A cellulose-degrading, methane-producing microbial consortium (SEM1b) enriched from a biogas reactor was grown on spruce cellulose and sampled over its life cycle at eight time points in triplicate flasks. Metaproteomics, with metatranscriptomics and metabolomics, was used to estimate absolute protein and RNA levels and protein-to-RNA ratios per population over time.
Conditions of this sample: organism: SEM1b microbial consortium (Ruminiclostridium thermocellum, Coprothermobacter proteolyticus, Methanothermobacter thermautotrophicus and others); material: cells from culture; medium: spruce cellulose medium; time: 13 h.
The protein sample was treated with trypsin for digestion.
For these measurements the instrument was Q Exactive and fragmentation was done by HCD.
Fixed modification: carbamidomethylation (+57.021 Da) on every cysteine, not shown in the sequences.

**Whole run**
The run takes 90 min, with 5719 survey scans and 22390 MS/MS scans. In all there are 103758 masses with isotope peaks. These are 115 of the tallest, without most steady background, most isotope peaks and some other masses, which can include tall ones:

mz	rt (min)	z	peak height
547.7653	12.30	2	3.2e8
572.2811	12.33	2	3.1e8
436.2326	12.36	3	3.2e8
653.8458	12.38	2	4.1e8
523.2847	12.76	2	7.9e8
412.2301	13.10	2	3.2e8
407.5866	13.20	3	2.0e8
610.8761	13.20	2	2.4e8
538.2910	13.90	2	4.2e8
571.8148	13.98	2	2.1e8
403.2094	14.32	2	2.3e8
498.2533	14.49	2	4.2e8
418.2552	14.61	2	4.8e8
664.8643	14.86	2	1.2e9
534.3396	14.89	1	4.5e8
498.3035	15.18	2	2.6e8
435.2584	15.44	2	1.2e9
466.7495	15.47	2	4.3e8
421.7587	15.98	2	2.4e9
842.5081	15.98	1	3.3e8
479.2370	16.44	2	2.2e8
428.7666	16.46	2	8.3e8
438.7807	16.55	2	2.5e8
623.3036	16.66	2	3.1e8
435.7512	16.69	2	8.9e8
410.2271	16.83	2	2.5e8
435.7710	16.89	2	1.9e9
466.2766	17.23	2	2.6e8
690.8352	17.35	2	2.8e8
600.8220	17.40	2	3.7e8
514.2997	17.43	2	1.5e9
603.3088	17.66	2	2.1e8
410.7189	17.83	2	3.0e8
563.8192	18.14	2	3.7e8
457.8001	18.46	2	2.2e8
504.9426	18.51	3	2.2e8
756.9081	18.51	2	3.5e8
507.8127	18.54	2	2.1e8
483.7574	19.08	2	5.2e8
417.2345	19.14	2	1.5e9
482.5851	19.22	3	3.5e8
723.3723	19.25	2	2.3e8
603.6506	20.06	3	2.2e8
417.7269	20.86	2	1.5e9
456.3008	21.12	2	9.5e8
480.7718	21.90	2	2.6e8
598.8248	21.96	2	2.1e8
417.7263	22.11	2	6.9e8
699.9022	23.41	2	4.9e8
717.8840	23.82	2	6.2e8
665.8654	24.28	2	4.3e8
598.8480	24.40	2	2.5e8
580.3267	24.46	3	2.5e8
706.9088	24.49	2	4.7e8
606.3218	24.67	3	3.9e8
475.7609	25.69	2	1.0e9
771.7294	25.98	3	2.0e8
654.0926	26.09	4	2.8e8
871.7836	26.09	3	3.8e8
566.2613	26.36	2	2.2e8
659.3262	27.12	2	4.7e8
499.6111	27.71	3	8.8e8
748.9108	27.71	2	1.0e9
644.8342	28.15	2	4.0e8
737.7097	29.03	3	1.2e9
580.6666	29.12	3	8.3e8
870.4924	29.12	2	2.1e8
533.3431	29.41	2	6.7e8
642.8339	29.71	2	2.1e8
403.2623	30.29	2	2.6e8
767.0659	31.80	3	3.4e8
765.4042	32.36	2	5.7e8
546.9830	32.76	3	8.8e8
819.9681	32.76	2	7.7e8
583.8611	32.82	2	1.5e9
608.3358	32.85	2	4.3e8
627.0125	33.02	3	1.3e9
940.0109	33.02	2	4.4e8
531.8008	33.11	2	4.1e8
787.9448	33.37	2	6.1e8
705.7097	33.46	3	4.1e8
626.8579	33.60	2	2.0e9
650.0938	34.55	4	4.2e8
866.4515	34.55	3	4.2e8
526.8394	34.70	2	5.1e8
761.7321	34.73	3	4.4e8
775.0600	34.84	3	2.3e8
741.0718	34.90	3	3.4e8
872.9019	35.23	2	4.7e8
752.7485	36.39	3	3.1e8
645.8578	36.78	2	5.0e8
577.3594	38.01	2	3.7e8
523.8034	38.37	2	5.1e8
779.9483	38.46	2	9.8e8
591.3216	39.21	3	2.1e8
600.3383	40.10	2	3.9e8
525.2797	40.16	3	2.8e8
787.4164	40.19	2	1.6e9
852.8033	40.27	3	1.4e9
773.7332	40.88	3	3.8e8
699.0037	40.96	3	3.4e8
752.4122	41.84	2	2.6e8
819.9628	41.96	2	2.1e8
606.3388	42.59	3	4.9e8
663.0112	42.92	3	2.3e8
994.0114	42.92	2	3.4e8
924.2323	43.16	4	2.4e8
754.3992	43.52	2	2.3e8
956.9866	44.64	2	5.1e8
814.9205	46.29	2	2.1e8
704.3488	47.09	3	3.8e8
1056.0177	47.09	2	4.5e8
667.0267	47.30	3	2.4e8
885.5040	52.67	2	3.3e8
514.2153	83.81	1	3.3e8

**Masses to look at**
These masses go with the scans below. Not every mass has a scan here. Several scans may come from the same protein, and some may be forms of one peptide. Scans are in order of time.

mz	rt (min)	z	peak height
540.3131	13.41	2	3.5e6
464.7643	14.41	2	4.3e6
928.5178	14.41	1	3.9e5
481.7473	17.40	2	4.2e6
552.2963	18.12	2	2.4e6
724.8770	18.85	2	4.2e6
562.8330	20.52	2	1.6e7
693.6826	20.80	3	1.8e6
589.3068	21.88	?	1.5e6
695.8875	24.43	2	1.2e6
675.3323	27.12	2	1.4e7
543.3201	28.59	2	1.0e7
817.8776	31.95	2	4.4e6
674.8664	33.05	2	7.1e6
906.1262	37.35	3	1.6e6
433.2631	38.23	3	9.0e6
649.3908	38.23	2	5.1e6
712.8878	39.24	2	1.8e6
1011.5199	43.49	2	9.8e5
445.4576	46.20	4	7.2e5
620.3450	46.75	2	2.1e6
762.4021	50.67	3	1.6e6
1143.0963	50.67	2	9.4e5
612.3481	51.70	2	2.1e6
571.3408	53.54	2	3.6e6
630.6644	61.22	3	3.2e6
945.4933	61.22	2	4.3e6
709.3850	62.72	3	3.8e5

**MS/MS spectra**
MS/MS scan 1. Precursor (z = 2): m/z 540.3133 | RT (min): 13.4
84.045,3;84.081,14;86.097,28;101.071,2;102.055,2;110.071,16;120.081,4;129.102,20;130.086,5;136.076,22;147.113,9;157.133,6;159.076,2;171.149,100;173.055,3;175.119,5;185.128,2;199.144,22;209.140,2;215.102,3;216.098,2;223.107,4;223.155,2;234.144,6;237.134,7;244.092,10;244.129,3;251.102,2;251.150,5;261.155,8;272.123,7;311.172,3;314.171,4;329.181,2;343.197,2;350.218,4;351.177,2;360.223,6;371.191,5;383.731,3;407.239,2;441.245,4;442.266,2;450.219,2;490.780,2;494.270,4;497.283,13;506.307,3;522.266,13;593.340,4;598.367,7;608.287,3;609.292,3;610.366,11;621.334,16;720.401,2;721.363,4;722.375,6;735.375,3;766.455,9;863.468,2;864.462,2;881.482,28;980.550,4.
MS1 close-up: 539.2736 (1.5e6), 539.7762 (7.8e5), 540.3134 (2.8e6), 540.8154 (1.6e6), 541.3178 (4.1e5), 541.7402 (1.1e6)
Ranked matches:
  VVDGVLHVNK	99%
From: Glycine reductase complex component B subunits alpha and beta (Selenoprotein PB alpha/beta) (COPRO5265_0221, B5Y743, Coprothermobacter proteolyticus)
Ion assignments: a_2 171.149, immonium L/I 86.097, y_8 881.482, b_2 199.144, y_1-18 129.102, immonium H 110.071, immonium K-17 84.081, y_4 497.283, y_5 610.366, y_1 147.113, y_7 766.455, y_2 261.155, int HV 237.134, int VDG 272.123, y_3 360.223, y_1-17 130.086, b_4 371.191, int LH 251.150, y_8^2 441.245, y_5-17 593.340, y_9 980.550, int VLH 350.218, b_3 314.171, y_2-17 244.129, y_7^2 383.731, int VD 215.102, int DG 173.055, y_8-17 864.462, y_9^2 490.780, int GVLH 407.239, b_7 720.401, y_8-18 863.468, int HV-28 209.140, y_3-17 343.197, int LH-28 223.155, int HVN 351.177

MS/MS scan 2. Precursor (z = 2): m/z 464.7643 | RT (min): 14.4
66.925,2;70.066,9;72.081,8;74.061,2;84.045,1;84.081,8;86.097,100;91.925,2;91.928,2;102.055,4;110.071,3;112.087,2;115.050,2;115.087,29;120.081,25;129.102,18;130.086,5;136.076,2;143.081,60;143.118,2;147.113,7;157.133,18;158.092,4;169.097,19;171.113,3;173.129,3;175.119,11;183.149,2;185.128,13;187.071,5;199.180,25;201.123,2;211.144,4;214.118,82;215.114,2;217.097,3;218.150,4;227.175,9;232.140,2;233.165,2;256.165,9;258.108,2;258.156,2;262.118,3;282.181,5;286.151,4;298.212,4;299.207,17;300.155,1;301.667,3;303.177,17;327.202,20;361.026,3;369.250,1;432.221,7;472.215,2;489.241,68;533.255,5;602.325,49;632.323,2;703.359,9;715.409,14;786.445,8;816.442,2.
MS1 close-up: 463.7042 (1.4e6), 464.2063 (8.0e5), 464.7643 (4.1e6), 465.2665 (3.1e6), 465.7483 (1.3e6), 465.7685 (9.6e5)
Ranked matches:
  AAALIGEAGR	99%
From: Glycine reductase complex component B subunits alpha and beta (Selenoprotein PB alpha/beta) (COPRO5265_0221, B5Y743, Coprothermobacter proteolyticus)
Ion assignments: immonium L/I 86.097, b_3 214.118, y_5 489.241, b_2 143.081, y_6 602.325, a_2 115.087, int LI-28 199.180, b_4 327.202, int AL-28 157.133, a_4 299.207, y_3 303.177, y_7 715.409, int AL 185.128, y_1 175.119, int AAL 256.165, int LI 227.175, y_8 786.445, y_4 432.221, int GE 187.071, y_1-17 158.092, immonium E 102.055, y_3-17 286.151, int ALI 298.212, int IG 171.113, y_6^2 301.667, y_2-17 215.114, int IG-28 143.118, y_2 232.140, immonium R-17 112.087, int GEA 258.108, y_5-17 472.215, immonium E-18 84.045, int AALI 369.250, int IGE 300.155

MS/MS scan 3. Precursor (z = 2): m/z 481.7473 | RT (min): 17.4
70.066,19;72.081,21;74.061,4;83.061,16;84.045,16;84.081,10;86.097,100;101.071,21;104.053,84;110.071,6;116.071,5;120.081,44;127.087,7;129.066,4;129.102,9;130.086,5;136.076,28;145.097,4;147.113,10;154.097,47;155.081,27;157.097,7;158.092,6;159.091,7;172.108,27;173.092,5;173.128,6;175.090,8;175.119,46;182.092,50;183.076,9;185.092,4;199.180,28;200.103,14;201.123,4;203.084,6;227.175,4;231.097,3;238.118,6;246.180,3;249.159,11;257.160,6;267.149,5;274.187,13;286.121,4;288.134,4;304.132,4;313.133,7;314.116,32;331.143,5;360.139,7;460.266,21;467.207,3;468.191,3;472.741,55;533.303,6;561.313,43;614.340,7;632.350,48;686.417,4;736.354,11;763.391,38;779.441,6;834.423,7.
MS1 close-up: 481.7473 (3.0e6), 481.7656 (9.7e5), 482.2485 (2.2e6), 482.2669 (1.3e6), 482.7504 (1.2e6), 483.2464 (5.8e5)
Ranked matches:
  QAMATWVR	99%
From: Uroporphyrinogen decarboxylase (URO-D) domain-containing protein (TEPIRE1_0326, U4QKJ7, Tepidanaerobacter acetatoxydans)
Ion assignments: immonium M 104.053, precursor-18^2 472.741, b_2-18 182.092, y_5 632.350, y_1 175.119, y_4 561.313, y_6 763.391, b_3-17 314.116, int AT-18 155.081, a_2 172.108, a_1 101.071, y_3 460.266, immonium V 72.081, immonium Q-17 84.045, b_2 200.103, y_2 274.187, b_2-17 183.076, int AM-28 175.090, immonium W 159.091, b_3-18 313.133, y_7 834.423, y_5-18 614.340, y_1-17 158.092, int AM 203.084, y_2-17 257.160, int AT 173.092, b_3 331.143, int MAT-18 286.121, immonium T 74.061, int AT-28 145.097, int MAT 304.132, int TW 288.134

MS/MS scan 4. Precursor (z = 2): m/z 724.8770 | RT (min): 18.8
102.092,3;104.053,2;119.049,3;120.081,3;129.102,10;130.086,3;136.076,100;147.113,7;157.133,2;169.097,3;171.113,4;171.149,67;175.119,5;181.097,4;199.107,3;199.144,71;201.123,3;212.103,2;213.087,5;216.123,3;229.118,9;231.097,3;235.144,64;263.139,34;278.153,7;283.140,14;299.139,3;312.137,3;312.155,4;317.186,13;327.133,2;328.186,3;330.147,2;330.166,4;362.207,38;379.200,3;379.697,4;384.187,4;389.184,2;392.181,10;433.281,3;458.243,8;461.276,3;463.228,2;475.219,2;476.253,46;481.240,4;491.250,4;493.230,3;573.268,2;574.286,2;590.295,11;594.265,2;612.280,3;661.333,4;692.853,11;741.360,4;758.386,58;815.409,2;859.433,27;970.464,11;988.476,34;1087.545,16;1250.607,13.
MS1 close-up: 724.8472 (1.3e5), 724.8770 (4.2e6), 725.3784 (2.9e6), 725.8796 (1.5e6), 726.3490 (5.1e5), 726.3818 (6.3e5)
Ranked matches: no reliable match

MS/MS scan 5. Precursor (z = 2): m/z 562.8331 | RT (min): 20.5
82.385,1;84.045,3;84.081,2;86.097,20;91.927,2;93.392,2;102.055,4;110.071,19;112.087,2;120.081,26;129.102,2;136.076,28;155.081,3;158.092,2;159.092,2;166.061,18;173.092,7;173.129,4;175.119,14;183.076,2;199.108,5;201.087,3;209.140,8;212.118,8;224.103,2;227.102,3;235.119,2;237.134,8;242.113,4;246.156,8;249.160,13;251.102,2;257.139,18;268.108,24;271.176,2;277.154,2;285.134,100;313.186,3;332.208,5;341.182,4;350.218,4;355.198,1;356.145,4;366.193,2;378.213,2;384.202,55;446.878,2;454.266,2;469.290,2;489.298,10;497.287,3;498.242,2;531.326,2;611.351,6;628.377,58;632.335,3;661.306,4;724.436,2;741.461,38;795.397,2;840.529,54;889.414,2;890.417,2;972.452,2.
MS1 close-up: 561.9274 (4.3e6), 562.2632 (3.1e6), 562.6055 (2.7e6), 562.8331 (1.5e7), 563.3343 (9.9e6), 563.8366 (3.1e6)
Ranked matches:
  FHVIPSGVLR	99%
From: Adenylosuccinate synthetase (purA, B5Y8A7, Coprothermobacter proteolyticus)
Ion assignments: b_2 285.134, y_6 628.377, b_3 384.202, y_8 840.529, y_7 741.461, immonium F 120.081, immonium L/I 86.097, immonium H 110.071, a_2 257.139, y_1 175.119, y_9^2 489.298, int HV 237.134, int HV-28 209.140, y_6-17 611.351, int PSG 242.113, int PSGV 341.182, int HVI 350.218, b_4 497.287, y_1-17 158.092, int PSG-18 224.103, y_7-17 724.436, int PSGVL 454.266, y_2-17 271.176, y_5 531.326, b_3-18 366.193, a_4 469.290, immonium R-17 112.087, int IPSG 355.198

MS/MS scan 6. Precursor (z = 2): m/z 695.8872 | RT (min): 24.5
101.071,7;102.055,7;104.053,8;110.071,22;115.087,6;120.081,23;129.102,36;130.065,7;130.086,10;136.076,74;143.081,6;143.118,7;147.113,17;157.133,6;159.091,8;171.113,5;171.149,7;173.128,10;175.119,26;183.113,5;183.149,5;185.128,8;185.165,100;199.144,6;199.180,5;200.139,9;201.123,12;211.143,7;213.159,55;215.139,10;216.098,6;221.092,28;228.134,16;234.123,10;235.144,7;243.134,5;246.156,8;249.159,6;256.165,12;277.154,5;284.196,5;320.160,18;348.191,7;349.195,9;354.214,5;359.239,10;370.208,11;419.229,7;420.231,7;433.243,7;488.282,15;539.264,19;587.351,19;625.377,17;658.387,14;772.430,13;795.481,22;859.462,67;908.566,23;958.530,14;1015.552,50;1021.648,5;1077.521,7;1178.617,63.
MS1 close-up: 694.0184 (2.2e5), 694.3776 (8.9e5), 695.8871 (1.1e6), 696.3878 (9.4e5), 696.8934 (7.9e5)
Ranked matches:
  IVYGVSNAVEIAR	99%
From: Hydrogenase formation protein HypD (DNK57_05775, A0A842YNX3, Methanothermobacter thermautotrophicus)
Ion assignments: a_2 185.165, immonium Y 136.076, y_8 859.462, y_11 1178.617, b_2 213.159, y_10 1015.552, int YG 221.092, y_1 175.119, y_5 587.351, int VYG 320.160, y_4 488.282, y_6 658.387, y_9 958.530, y_7 772.430, int EI-28 215.139, y_3 359.239, int IA 185.128, y_2 246.156, b_4 433.243, immonium E 102.055, int AV-28 143.118, int VYGV 419.229, int IA-28 157.133, int EI 243.134, int AV 171.113

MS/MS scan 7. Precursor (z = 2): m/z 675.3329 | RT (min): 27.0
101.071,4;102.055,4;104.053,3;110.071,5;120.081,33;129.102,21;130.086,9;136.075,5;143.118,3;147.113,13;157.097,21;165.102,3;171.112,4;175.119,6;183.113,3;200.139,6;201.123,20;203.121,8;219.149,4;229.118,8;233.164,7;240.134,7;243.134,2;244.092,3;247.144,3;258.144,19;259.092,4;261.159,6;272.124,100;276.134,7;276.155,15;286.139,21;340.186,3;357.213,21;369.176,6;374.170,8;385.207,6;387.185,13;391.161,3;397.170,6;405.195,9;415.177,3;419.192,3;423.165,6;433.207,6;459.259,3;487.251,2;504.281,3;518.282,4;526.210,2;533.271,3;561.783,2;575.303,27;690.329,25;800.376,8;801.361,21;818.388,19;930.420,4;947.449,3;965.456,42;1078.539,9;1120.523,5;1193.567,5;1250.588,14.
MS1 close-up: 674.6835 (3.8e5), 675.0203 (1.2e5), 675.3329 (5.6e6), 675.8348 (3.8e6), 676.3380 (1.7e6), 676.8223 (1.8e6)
Ranked matches:
  VGDLFQDGLEEK	99%
From: Adenylosuccinate synthetase (purA, B5Y8A7, Coprothermobacter proteolyticus)
Ion assignments: b_3 272.124, y_8 965.456, immonium F 120.081, y_5 575.303, y_6 690.329, y_7-17 801.361, a_2 129.102, int GDL 286.139, a_4 357.213, b_2 157.097, int DL-28 201.123, y_7 818.388, y_2-18 258.144, y_2 276.155, y_11 1250.588, y_1 147.113, y_3-18 387.185, y_9 1078.539, y_1-17 130.086, y_3 405.195, int DL 229.118, y_7-18 800.376, int LF-28 233.164, int FQ 276.134, b_4 385.207, int GDLF 433.207, int LF 261.159, y_10 1193.567, immonium E 102.055, int GL 171.112, y_4 518.282, immonium Q 101.071, int EE 259.092, int GL-28 143.118, y_8-18 947.449, int QD 244.092, int FQD 391.161, int LE 243.134

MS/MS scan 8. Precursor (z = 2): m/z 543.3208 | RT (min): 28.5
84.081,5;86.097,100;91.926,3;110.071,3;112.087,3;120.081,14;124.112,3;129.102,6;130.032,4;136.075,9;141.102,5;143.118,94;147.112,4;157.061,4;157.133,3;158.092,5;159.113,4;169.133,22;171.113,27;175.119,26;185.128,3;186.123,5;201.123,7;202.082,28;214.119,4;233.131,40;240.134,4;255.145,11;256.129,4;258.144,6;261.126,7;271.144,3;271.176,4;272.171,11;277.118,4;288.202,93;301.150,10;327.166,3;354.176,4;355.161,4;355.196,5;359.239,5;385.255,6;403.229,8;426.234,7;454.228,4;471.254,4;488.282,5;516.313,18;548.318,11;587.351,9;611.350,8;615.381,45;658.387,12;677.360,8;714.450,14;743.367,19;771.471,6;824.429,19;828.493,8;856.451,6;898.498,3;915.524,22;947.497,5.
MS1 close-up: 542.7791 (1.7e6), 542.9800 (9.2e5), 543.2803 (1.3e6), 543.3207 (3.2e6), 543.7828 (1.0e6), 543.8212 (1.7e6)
Ranked matches:
  GISNVVLDIR	99%
From: Uroporphyrinogen decarboxylase (URO-D) domain-containing protein (TEPIRE1_0326, U4QKJ7, Tepidanaerobacter acetatoxydans)
Ion assignments: immonium L/I 86.097, a_2 143.118, y_2 288.202, y_5 615.381, int SN 202.082, b_2 171.113, y_1 175.119, y_8 915.524, y_4 516.313, y_6 714.450, int SNV 301.150, y_7 828.493, y_3 403.229, int IS 201.123, b_3 258.144, y_1-17 158.092, int NV-28 186.123, b_4-17 355.161, y_2-17 271.176, b_5-17 454.228, b_3-18 240.134, b_4-18 354.176, int NV 214.119, b_5 471.254, y_8-17 898.498, immonium R-17 112.087

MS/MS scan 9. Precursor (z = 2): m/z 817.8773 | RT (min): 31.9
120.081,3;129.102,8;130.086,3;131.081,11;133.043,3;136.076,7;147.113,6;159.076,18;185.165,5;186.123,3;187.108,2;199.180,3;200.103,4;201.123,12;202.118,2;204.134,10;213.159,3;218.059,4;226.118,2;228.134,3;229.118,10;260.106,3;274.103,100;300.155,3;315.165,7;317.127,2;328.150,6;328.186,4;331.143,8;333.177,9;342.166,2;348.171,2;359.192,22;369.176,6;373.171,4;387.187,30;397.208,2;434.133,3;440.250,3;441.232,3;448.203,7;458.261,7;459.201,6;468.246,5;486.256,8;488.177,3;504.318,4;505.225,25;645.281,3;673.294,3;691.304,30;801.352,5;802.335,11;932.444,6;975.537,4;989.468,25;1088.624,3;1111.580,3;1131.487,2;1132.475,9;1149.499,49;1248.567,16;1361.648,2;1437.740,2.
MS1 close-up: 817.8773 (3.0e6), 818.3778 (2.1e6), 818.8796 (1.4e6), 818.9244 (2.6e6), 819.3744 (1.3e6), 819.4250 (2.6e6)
Ranked matches:
  SADLVCGLQWGDEGK	99%
From: Adenylosuccinate synthetase (purA, B5Y8A7, Coprothermobacter proteolyticus)
Ion assignments: b_3 274.103, y_10 1149.499, b_4 387.187, y_6 691.304, y_5 505.225, y_9 989.468, a_4 359.192, b_2 159.076, y_11 1248.567, int DL-28 201.123, a_2 131.081, y_7-17 802.335, y_2 204.134, int DL 229.118, y_10-17 1132.475, y_3 333.177, int CGL 331.143, y_1-18 129.102, b_5 486.256, y_3-18 315.165, y_4 448.203, a_5 458.261, int CGLQ 459.201, b_4-18 369.176, y_1 147.113, y_8 932.444, int LV-28 185.165, y_7-18 801.352, b_5-18 468.246, int CG 218.059, int DLV 328.186, y_1-17 130.086, int LV 213.159, int ADL 300.155, y_2-18 186.123, int VC 260.106, immonium C(cam) 133.043, int WGDE 488.177, y_6-18 673.294, y_10-18 1131.487, y_12 1361.648, int VCG 317.127, y_2-17 187.108

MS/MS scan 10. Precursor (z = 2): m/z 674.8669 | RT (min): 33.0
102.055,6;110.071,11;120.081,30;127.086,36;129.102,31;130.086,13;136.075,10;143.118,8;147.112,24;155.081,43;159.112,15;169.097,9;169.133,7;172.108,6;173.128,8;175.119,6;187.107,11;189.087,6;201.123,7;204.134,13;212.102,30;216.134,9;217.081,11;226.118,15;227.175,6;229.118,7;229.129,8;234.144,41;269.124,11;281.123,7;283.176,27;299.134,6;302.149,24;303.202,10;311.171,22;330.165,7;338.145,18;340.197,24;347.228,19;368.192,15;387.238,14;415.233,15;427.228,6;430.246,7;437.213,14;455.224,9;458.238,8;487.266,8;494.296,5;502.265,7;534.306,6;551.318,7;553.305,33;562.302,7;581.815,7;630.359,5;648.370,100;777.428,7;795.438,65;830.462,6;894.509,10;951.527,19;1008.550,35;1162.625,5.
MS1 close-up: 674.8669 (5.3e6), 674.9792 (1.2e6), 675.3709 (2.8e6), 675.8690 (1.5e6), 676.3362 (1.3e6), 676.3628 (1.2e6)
Ranked matches:
  VSGPGGVFPGFISK	99%
From: Glycine reductase complex component B subunits alpha and beta (Selenoprotein PB alpha/beta) (COPRO5265_0221, B5Y743, Coprothermobacter proteolyticus)
Ion assignments: y_6 648.370, y_7 795.438, int GP 155.081, y_2 234.144, int GP-28 127.086, y_10 1008.550, y_11^2 553.305, y_1-18 129.102, immonium F 120.081, int GPG 212.102, int FPG 302.149, y_1 147.112, int PGGV 311.171, y_9 951.527, y_3 347.228, int PGFI 415.233, b_3-18 226.118, a_2 159.112, b_6-18 437.213, y_1-17 130.086, int GPGG 269.124, b_2 187.107, y_8 894.509, a_3 216.134, b_2-18 169.097, b_6 455.224, int PGGVF 458.238, int IS-28 173.128, int IS 201.123, y_5 551.318, y_12^2 581.815, int PGFIS 502.265, y_7-18 777.428, a_6 427.228, int SGPG 299.134, y_12 1162.625, y_4 494.296, y_6-18 630.359

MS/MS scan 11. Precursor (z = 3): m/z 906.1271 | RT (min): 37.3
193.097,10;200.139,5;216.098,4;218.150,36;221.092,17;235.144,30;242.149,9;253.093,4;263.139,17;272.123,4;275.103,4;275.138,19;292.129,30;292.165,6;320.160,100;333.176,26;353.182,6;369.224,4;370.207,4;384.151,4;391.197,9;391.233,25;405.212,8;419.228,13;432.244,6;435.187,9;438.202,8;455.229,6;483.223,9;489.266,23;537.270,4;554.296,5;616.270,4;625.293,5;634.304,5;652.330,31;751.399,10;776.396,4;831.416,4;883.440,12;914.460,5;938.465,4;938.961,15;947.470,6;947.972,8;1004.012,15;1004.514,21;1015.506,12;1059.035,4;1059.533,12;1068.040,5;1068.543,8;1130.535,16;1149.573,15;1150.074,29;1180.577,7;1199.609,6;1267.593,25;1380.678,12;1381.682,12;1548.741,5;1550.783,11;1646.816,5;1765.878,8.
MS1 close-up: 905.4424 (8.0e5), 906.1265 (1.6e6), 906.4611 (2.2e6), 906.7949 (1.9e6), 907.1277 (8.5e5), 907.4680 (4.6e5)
Ranked matches:
  VGYVYQLQSQGLLHDTYVYGVDAK	99%
From: Glycine reductase complex component B subunits alpha and beta (Selenoprotein PB alpha/beta) (COPRO5265_0221, B5Y743, Coprothermobacter proteolyticus)
Ion assignments: b_3 320.160, y_2 218.150, y_6 652.330, int YV-28 235.144, int YQ 292.129, y_20^2 M+1 1150.074, y_3 333.176, a_4 391.233, y_11 1267.593, y_5 489.266, y_18^2 M+1 1004.514, int YV 263.139, int GY 221.092, y_10 1130.535, y_18^2 1004.012, y_20^2 1149.573, y_17-17^2 938.961, b_4 419.228, y_12 M+1 1381.682, y_16^2 883.440, y_9 1015.506, y_19-17^2 1059.533, y_12 1380.678, y_14 1550.783, y_7 751.399, int GY-28 193.097, int VYQ 391.197, int GYVY 483.223, int QL 242.149, int YGVD 435.187, y_16 1765.878, y_19^2 M+1 1068.543, y_17^2 M+1 947.972, int YQL 405.212, a_3 292.165, y_17^2 947.470, y_4 432.244, y_2-18 200.139, y_19^2 1068.040, y_11^2 634.304, y_8 914.460, y_11-18^2 625.293, y_15-17^2 831.416, int HD 253.093, int GVD 272.123, y_19-18^2 1059.035, y_17-18^2 938.465, int QLQ 370.207, int QS 216.098

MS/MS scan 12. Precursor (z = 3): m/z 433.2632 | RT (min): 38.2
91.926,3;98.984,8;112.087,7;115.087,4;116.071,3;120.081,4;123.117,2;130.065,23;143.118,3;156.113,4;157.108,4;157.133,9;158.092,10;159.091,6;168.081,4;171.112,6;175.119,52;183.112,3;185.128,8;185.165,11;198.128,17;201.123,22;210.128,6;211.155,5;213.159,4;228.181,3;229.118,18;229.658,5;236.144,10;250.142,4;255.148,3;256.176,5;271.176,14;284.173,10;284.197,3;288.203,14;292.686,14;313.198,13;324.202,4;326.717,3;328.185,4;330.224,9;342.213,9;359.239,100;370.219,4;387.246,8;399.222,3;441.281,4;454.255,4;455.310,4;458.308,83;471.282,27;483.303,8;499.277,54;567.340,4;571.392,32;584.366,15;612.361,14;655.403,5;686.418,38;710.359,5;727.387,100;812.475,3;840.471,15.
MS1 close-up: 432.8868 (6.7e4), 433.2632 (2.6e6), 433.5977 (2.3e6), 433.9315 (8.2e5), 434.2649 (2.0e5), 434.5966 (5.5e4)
Ranked matches:
  RVGWLDLVALR	99%
From: Adenylosuccinate synthetase (purA, B5Y8A7, Coprothermobacter proteolyticus)
Ion assignments: y_3 359.239, b_6 727.387, y_4 458.308, b_4 499.277, y_1 175.119, y_6 686.418, y_5 571.392, a_4 471.282, int LD-28 201.123, int LD 229.118, b_7 840.471, a_5 584.366, b_5 612.361, y_2-17 271.176, y_2 288.203, b_3 313.198, int LV-28 185.165, y_1-17 158.092, y_3-17 342.213, int AL-28 157.133, int AL 185.128, immonium R-17 112.087, int VA 171.112, immonium W 159.091, b_2 256.176, b_6-17 710.359, y_4^2 229.658, int DLV 328.185, y_1-18 157.108, y_4-17 441.281, b_4^2 250.142, int LV 213.159, b_2-17^2 120.081, int LVA 284.197, int VA-28 143.118, a_2 228.181, int DLVA 399.222, a_7 812.475

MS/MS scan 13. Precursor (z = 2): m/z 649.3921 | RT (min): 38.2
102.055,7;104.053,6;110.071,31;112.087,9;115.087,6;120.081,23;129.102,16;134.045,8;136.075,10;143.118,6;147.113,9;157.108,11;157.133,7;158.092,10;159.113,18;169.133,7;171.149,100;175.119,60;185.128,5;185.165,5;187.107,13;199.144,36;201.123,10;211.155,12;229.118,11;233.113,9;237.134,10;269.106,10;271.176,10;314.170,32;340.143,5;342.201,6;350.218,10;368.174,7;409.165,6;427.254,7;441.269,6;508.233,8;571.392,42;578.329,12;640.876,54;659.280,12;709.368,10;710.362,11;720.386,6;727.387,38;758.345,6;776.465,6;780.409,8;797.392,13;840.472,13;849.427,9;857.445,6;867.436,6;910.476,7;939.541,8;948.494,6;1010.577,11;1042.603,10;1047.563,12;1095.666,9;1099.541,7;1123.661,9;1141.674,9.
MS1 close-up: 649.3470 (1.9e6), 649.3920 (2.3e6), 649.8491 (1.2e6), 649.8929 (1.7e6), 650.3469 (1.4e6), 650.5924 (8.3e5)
The same neutral mass as scan 12, at another charge and at about the same time. Shared peaks include that scan's b_6, b_7, y_1 and y_5.
Ranked matches:
  RVGWLDLVALR	99%
From: Adenylosuccinate synthetase (purA, B5Y8A7, Coprothermobacter proteolyticus)
Ion assignments: y_1 175.119, precursor-17^2 640.876, y_5 571.392, b_6 727.387, b_7 840.472, y_1-18 157.108, b_9 1010.577, b_6-17 710.362, y_1-17 158.092, y_9 1042.603, y_2-17 271.176, immonium R-17 112.087, a_10 1095.666, y_10 1141.674, b_10 1123.661, b_8 939.541, int LDLV 441.269, int LDL 342.201

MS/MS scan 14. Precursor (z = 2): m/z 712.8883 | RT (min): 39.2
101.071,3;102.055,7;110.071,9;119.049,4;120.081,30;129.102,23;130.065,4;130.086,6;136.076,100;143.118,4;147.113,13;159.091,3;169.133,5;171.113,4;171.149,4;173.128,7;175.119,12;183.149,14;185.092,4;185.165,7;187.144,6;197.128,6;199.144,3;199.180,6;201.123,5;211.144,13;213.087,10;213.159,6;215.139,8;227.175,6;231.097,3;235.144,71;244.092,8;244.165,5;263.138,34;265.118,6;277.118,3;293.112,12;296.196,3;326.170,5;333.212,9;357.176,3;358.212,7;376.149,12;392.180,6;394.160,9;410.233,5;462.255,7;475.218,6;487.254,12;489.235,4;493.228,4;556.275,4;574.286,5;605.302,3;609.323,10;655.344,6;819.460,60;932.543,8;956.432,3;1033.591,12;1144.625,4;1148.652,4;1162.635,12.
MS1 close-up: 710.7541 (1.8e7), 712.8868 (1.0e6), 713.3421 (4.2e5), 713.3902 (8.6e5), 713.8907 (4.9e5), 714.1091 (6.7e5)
Ranked matches:
  VYETLPLFESVK	99%
From: Glycine reductase complex component B subunits alpha and beta (Selenoprotein PB alpha/beta) (COPRO5265_0221, B5Y743, Coprothermobacter proteolyticus)
Ion assignments: immonium Y 136.076, a_2 235.144, y_7 819.460, b_2 263.138, immonium F 120.081, y_1-18 129.102, int LP-28 183.149, int LP 211.144, y_1 147.113, int YET-18 376.149, y_9 1033.591, int PLFE 487.254, y_10 1162.635, int YE 293.112, y_5 609.323, int ET-18 213.087, int YET 394.160, y_3 333.212, y_8 932.543, int TL 215.139, y_4 462.255, int PLF 358.212, immonium E 102.055, b_4-18 475.218, int YE-28 265.118, int TL-28 187.144, y_1-17 130.086, b_3 392.180, int TL-18 197.128, int PLFES 574.286, y_7^2 410.233, y_10-18 1144.625, b_4 493.228, int ET 231.097, int FE 277.118

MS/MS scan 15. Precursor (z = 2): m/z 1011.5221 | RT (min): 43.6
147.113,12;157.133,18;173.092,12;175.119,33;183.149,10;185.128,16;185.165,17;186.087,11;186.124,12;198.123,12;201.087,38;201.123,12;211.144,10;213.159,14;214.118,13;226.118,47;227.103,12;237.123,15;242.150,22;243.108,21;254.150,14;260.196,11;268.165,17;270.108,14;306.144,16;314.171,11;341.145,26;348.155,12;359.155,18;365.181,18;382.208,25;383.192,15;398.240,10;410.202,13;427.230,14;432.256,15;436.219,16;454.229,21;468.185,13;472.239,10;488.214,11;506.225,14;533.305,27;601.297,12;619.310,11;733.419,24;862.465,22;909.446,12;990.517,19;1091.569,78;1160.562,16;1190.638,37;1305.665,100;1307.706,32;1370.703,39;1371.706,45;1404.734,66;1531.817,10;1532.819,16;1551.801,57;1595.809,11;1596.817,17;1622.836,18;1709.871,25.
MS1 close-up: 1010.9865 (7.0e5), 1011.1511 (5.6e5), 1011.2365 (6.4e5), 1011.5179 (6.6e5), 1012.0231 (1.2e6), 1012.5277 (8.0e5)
Ranked matches:
  ALGANPQPLGFSEVYM(+15.99)ALK	90%
From: TRAP dicarboxylate transporter, DctP subunit (TEPIRE1_2109, F4LQT4, Tepidanaerobacter acetatoxydans)
Ion assignments: y_12 M+1 1371.706, y_12 1370.703, y_15 1709.871, b_3 242.150, a_2 157.133, y_14 M+1 1596.817, b_2 185.128, y_10 1160.562, y_14-64 M+1 1532.819, b_5 427.230, b_5-17 410.202, y_1 147.113, y_2 260.196, y_14 1595.809, y_14-64 1531.817

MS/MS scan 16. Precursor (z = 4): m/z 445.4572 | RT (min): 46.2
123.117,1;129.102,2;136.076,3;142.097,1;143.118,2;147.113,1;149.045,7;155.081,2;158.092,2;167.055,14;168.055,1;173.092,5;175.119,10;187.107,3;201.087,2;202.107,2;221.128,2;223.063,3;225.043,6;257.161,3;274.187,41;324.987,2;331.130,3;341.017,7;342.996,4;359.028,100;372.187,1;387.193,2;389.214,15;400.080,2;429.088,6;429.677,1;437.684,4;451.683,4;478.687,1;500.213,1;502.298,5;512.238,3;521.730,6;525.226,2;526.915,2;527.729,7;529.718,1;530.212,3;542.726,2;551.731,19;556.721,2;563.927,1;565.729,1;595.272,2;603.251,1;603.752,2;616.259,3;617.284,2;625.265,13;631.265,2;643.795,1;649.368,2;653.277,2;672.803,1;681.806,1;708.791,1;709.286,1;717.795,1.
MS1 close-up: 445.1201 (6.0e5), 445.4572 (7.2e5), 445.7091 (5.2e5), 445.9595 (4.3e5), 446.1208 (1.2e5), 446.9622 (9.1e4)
Ranked matches: unassigned

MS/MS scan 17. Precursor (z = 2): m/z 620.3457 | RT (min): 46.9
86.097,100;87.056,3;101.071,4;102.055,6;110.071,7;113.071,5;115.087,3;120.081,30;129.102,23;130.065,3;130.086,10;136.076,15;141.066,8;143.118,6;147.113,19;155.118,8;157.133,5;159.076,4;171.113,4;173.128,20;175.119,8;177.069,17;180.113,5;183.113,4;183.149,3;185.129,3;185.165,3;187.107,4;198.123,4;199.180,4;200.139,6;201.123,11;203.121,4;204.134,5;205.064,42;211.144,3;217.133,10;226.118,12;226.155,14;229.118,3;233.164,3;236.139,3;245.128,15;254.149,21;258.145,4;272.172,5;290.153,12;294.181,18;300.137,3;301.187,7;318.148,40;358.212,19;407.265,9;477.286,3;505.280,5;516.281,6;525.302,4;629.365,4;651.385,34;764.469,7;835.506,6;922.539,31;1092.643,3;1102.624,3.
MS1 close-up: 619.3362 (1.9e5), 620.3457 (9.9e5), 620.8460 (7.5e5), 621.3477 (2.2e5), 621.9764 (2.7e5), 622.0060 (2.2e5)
Ranked matches:
  M(+15.99)GISALPFLFK	99%
From: TRAP dicarboxylate transporter, DctP subunit (TEPIRE1_2109, F4LQT4, Tepidanaerobacter acetatoxydans)
Ion assignments: immonium L/I 86.097, b_2 205.064, b_3 318.148, y_5 651.385, y_8 922.539, immonium F 120.081, y_1-18 129.102, b_3-64 254.149, int IS-28 173.128, y_1 147.113, int LPF 358.212, y_2 294.181, a_2 177.069, int PF 245.128, a_3 290.153, int IS 201.123, int PF-28 217.133, y_1-17 130.086, y_3 407.265, b_2-64 141.066, y_6 764.469, int GI-28 143.118, y_7 835.506, int AL-28 157.133, int PFLF 505.280, int IS-18 183.113, int GIS 258.145, b_6-64 525.302, int GI 171.113, int SA 159.076, y_10 1092.643, int AL 185.129, int LP-28 183.149, int LP 211.144, b_3-18 300.137

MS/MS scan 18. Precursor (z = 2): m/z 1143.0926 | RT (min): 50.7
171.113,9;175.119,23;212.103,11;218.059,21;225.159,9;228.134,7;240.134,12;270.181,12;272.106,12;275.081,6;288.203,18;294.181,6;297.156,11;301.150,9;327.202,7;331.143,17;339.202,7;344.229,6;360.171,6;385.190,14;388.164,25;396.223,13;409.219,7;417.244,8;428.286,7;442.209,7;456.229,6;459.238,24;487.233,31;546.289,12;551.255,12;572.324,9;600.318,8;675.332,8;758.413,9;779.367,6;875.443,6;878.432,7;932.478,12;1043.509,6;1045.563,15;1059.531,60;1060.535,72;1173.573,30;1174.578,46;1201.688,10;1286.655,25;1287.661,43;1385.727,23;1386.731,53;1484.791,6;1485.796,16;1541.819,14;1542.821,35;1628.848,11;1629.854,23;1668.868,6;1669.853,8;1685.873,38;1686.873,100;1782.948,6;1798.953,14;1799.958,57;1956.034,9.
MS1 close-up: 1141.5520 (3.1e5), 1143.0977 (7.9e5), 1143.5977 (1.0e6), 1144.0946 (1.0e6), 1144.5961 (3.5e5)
Ranked matches:
  GCLGVIGSGVVLNPSSLEEELR	99%
From: Adenylosuccinate synthetase (purA, B5Y8A7, Coprothermobacter proteolyticus)
Ion assignments: y_9 M+1 1060.535, y_9 1059.531, y_16 1685.873, b_5 487.233, y_10 1173.573, b_4 388.164, y_11 1286.655, a_5 459.238, y_1 175.119, y_12 1385.727, b_2 218.059, y_2 288.203, b_3 331.143, y_14 1541.819, y_17 1798.953, int LGV 270.181, y_4 546.289, y_15 1628.848, a_6 572.324, int GSGV 301.150, y_5 675.332, y_3 417.244, b_6 600.318, int VLN 327.202, a_4 360.171, y_13 1484.791, y_7 875.443

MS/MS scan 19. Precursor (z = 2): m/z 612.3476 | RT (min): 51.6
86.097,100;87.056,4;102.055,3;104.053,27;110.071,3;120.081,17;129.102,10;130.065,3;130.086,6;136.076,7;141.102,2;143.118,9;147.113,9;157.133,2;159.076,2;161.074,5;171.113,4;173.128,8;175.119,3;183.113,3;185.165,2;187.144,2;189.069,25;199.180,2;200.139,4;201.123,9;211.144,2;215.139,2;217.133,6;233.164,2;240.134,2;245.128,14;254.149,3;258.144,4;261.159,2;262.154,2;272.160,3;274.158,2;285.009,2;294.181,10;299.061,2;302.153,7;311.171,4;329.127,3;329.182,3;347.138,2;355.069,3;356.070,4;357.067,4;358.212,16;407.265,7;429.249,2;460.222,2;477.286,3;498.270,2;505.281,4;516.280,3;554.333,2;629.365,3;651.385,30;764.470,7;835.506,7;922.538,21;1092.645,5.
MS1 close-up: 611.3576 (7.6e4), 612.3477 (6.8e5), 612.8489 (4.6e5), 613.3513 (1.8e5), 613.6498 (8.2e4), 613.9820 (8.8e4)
Relative to scan 17, the neutral mass is about 16.00 Da lighter. Shared peaks include that scan's y_1, y_2, y_3, y_5, y_6, y_7, y_8 and y_10. Moved by the same mass: scan 17's b_2 to 189.069, b_3 to 302.153.
Ranked matches:
  MGISALPFLFK	99%
From: TRAP dicarboxylate transporter, DctP subunit (TEPIRE1_2109, F4LQT4, Tepidanaerobacter acetatoxydans)
Ion assignments: immonium L/I 86.097, y_5 651.385, immonium M 104.053, b_2 189.069, y_8 922.538, immonium F 120.081, int LPF 358.212, int PF 245.128, y_2 294.181, y_1-18 129.102, int IS 201.123, y_1 147.113, int GI-28 143.118, int IS-28 173.128, y_7 835.506, b_3 302.153, y_3 407.265, y_6 764.470, int PF-28 217.133, y_1-17 130.086, y_10 1092.645, a_2 161.074, int GI 171.113, int GIS 258.144, int PFLF 505.281, int ISA-18 254.149, int IS-18 183.113, int ISA 272.160, int GISA 329.182, int GIS-18 240.134, int FL-28 233.164, int FL 261.159, a_3 274.158, int SA 159.076, y_4 554.333, int ALPF 429.249, int LP 211.144, b_5 460.222

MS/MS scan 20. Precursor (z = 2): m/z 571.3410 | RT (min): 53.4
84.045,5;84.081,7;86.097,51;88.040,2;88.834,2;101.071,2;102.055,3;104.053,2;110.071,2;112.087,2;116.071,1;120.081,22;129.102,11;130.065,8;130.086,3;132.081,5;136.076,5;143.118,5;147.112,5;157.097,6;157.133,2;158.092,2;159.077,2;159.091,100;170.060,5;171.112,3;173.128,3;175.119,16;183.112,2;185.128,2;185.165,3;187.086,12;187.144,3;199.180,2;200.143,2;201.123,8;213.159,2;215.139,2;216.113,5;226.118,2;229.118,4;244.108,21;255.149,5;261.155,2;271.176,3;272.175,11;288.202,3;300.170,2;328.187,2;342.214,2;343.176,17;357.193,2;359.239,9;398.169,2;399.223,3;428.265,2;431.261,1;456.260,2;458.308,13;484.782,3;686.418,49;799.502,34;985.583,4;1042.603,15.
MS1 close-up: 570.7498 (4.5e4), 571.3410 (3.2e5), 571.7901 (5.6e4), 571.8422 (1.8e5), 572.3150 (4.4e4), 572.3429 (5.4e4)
Against scan 12, the neutral mass is about 156.10 Da lighter. Recurring here: scan 12's y_1, y_2, y_3, y_4 and y_6. Shifted by that mass: that scan's b_3 to 157.097 (b_2 here), b_4 to 343.176 (b_3 here), b_5 to 456.260 (b_4 here).
Ranked matches:
  VGWLDLVALR	99%
From: Adenylosuccinate synthetase (purA, B5Y8A7, Coprothermobacter proteolyticus)
Ion assignments: immonium W 159.091, immonium L/I 86.097, y_6 686.418, y_7 799.502, int GW 244.108, b_3 343.176, y_1 175.119, y_9 1042.603, y_4 458.308, a_2 129.102, int WL-28 272.175, y_3 359.239, int LD-28 201.123, b_2 157.097, int GW-28 216.113, int VA-28 143.118, y_8 985.583, int LD 229.118, y_2 288.202, y_8-17^2 484.782, int VA 171.112, y_2-17 271.176, int LV-28 185.165, int DLVA 399.223, int AL-28 157.133, int AL 185.128, y_1-17 158.092, int GWL 357.193, int WL 300.170, int DLV 328.187, int LV 213.159, a_4 428.265, b_4 456.260, y_3-17 342.214, immonium R-17 112.087, immonium D 88.040

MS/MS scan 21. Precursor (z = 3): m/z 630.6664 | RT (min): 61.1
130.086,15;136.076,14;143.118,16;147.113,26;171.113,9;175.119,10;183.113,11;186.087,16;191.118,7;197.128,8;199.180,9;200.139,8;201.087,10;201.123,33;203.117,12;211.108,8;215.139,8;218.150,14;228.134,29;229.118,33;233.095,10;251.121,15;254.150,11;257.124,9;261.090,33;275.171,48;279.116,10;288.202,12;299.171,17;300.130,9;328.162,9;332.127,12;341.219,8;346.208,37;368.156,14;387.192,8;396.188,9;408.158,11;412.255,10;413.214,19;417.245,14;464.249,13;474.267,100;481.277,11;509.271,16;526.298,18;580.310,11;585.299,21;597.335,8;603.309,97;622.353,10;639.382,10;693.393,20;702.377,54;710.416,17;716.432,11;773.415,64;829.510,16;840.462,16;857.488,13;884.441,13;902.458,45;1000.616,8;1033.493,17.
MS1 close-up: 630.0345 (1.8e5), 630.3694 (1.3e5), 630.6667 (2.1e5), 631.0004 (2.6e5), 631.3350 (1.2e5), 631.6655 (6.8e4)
Ranked matches:
  LNANLLAFMEAVEGAAGAK	99%
From: Adenylosuccinate synthetase (purA, B5Y8A7, Coprothermobacter proteolyticus)
Ion assignments: y_6 474.267, y_7 603.309, y_9 773.415, y_8 702.377, y_3 275.171, y_10 902.458, y_4 346.208, int VE 229.118, y_2-17 201.123, int ME 261.090, b_2 228.134, y_1 147.113, y_7-18 585.299, b_7-17 693.393, b_4 413.214, b_5 526.298, b_7 710.416, y_11 1033.493, b_3 299.171, int NA 186.087, b_5-17 509.271, int AV-28 143.118, b_8-17 840.462, int FM-28 251.121, y_1-17 130.086, y_5 417.245, y_2 218.150, b_8 857.488, y_10-18 884.441, int MEA 332.127, int FME 408.158, b_6 639.382, b_6-17 622.353, int ME-28 233.095, int ANLL 412.255, int EA 201.087, int FM 279.116, b_4-17 396.188, int NAN 300.130, int AV 171.113, int GAAG 257.124, a_2 200.139, b_2-17 211.108, int NLL 341.219

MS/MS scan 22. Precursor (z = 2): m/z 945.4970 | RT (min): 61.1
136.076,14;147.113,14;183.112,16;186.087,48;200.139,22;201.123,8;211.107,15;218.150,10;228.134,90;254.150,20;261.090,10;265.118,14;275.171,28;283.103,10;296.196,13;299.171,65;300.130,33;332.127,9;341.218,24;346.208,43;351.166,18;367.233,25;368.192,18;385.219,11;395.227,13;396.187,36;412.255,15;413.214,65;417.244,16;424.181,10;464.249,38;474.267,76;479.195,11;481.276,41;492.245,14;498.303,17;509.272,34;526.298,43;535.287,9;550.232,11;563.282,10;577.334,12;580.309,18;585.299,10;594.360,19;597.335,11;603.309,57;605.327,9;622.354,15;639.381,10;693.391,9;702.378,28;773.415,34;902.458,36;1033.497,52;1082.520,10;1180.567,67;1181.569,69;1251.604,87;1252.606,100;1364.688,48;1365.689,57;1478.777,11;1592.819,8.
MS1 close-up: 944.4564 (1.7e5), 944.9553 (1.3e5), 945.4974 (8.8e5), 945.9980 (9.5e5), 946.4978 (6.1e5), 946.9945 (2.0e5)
Same neutral mass as scan 21, in a different charge state and at about the same time. The peaks in common include scan 21's y_4, y_5, y_6, y_7, y_8, y_9, y_10 and y_11.
Ranked matches:
  LNANLLAFMEAVEGAAGAK	99%
From: Adenylosuccinate synthetase (purA, B5Y8A7, Coprothermobacter proteolyticus)
Ion assignments: y_13 M+1 1252.606, b_2 228.134, y_13 1251.604, y_6 474.267, y_12 M+1 1181.569, y_12 1180.567, b_4 413.214, b_3 299.171, y_7 603.309, y_14 M+1 1365.689, y_11 1033.497, y_14 1364.688, int NA 186.087, b_5 526.298, y_4 346.208, b_4-17 396.187, y_10 902.458, b_5-17 509.272, y_9 773.415, int NAN 300.130, y_3 275.171, y_8 702.378, int NLL 341.218, a_2 200.139, a_5 498.303, y_5 417.244, b_6-17 622.354, int ANLL 412.255, b_2-17 211.107, y_1 147.113, int AFME 479.195, a_4 385.219, b_6 639.381, y_2 218.150, int ME 261.090, y_7-18 585.299, b_7-17 693.391, int MEA 332.127, y_2-17 201.123

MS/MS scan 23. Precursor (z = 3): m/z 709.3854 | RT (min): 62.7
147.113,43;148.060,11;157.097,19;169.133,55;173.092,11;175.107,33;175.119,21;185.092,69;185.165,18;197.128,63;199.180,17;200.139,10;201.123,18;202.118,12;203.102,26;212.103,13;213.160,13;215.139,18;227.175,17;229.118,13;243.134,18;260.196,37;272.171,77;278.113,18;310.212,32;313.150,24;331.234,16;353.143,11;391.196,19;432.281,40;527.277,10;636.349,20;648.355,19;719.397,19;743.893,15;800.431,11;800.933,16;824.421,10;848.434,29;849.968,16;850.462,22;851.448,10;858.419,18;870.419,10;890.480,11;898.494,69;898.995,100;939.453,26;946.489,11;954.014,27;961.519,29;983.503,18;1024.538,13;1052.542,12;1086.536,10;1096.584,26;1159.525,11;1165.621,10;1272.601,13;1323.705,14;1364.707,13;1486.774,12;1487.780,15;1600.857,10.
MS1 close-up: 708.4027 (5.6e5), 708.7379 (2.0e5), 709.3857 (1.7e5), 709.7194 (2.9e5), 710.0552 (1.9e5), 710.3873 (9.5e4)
Ranked matches: unidentified

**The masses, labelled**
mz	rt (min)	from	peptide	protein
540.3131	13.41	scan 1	VVDGVLHVNK	Glycine reductase complex component B subunits alpha and beta (Selenoprotein PB alpha/beta) (B5Y743)
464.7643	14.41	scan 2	AAALIGEAGR	Glycine reductase complex component B subunits alpha and beta (Selenoprotein PB alpha/beta) (B5Y743)
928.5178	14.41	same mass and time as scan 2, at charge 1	AAALIGEAGR	Glycine reductase complex component B subunits alpha and beta (Selenoprotein PB alpha/beta) (B5Y743)
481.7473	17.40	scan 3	QAMATWVR	Uroporphyrinogen decarboxylase (URO-D) domain-containing protein (U4QKJ7)
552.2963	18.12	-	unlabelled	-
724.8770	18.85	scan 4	unlabelled	-
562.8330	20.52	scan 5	FHVIPSGVLR	purA
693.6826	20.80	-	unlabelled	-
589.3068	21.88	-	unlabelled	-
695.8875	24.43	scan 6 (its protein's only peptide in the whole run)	IVYGVSNAVEIAR	Hydrogenase formation protein HypD (A0A842YNX3) (rests on one peptide)
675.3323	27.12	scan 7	VGDLFQDGLEEK	purA
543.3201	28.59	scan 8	GISNVVLDIR	Uroporphyrinogen decarboxylase (URO-D) domain-containing protein (U4QKJ7)
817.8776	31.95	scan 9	SADLVCGLQWGDEGK	purA
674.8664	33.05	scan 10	VSGPGGVFPGFISK	Glycine reductase complex component B subunits alpha and beta (Selenoprotein PB alpha/beta) (B5Y743)
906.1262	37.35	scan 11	VGYVYQLQSQGLLHDTYVYGVDAK	Glycine reductase complex component B subunits alpha and beta (Selenoprotein PB alpha/beta) (B5Y743)
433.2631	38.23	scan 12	RVGWLDLVALR	purA
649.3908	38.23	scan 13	RVGWLDLVALR	purA
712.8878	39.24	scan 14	VYETLPLFESVK	Glycine reductase complex component B subunits alpha and beta (Selenoprotein PB alpha/beta) (B5Y743)
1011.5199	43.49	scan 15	ALGANPQPLGFSEVYM(+15.99)ALK	TRAP dicarboxylate transporter, DctP subunit (F4LQT4)
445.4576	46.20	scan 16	unlabelled	-
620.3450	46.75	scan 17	M(+15.99)GISALPFLFK	TRAP dicarboxylate transporter, DctP subunit (F4LQT4)
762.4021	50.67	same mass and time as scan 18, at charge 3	GCLGVIGSGVVLNPSSLEEELR	purA
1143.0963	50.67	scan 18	GCLGVIGSGVVLNPSSLEEELR	purA
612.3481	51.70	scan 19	MGISALPFLFK	TRAP dicarboxylate transporter, DctP subunit (F4LQT4)
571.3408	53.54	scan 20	VGWLDLVALR	purA
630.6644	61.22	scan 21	LNANLLAFMEAVEGAAGAK	purA
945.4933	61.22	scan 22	LNANLLAFMEAVEGAAGAK	purA
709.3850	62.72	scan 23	unlabelled	-

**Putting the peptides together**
- Scans 1, 2, 10, 11 and 14: 5 peptides of Glycine reductase complex component B subunits alpha and beta (Selenoprotein PB alpha/beta) (COPRO5265_0221, B5Y743, Coprothermobacter proteolyticus). These scans cover residues 21-30, 72-85, 160-169, 178-189 and 197-220 of its 428 residues.
- Scans 3 and 8: 2 peptides of Uroporphyrinogen decarboxylase (URO-D) domain-containing protein (TEPIRE1_0326, U4QKJ7, Tepidanaerobacter acetatoxydans). These scans cover residues 172-179 and 224-233 of its 410 residues.
- Scans 5, 7, 9, 12, 13, 18, 20, 21 and 22: 7 peptides of Adenylosuccinate synthetase (purA, B5Y8A7, Coprothermobacter proteolyticus). These scans cover residues 4-18, 54-85, 143-154, 290-300 and 371-389 of its 406 residues.
- Scans 15, 17 and 19: 2 peptides of TRAP dicarboxylate transporter, DctP subunit (TEPIRE1_2109, F4LQT4, Tepidanaerobacter acetatoxydans). These scans cover residues 125-135 and 206-224 of its 352 residues.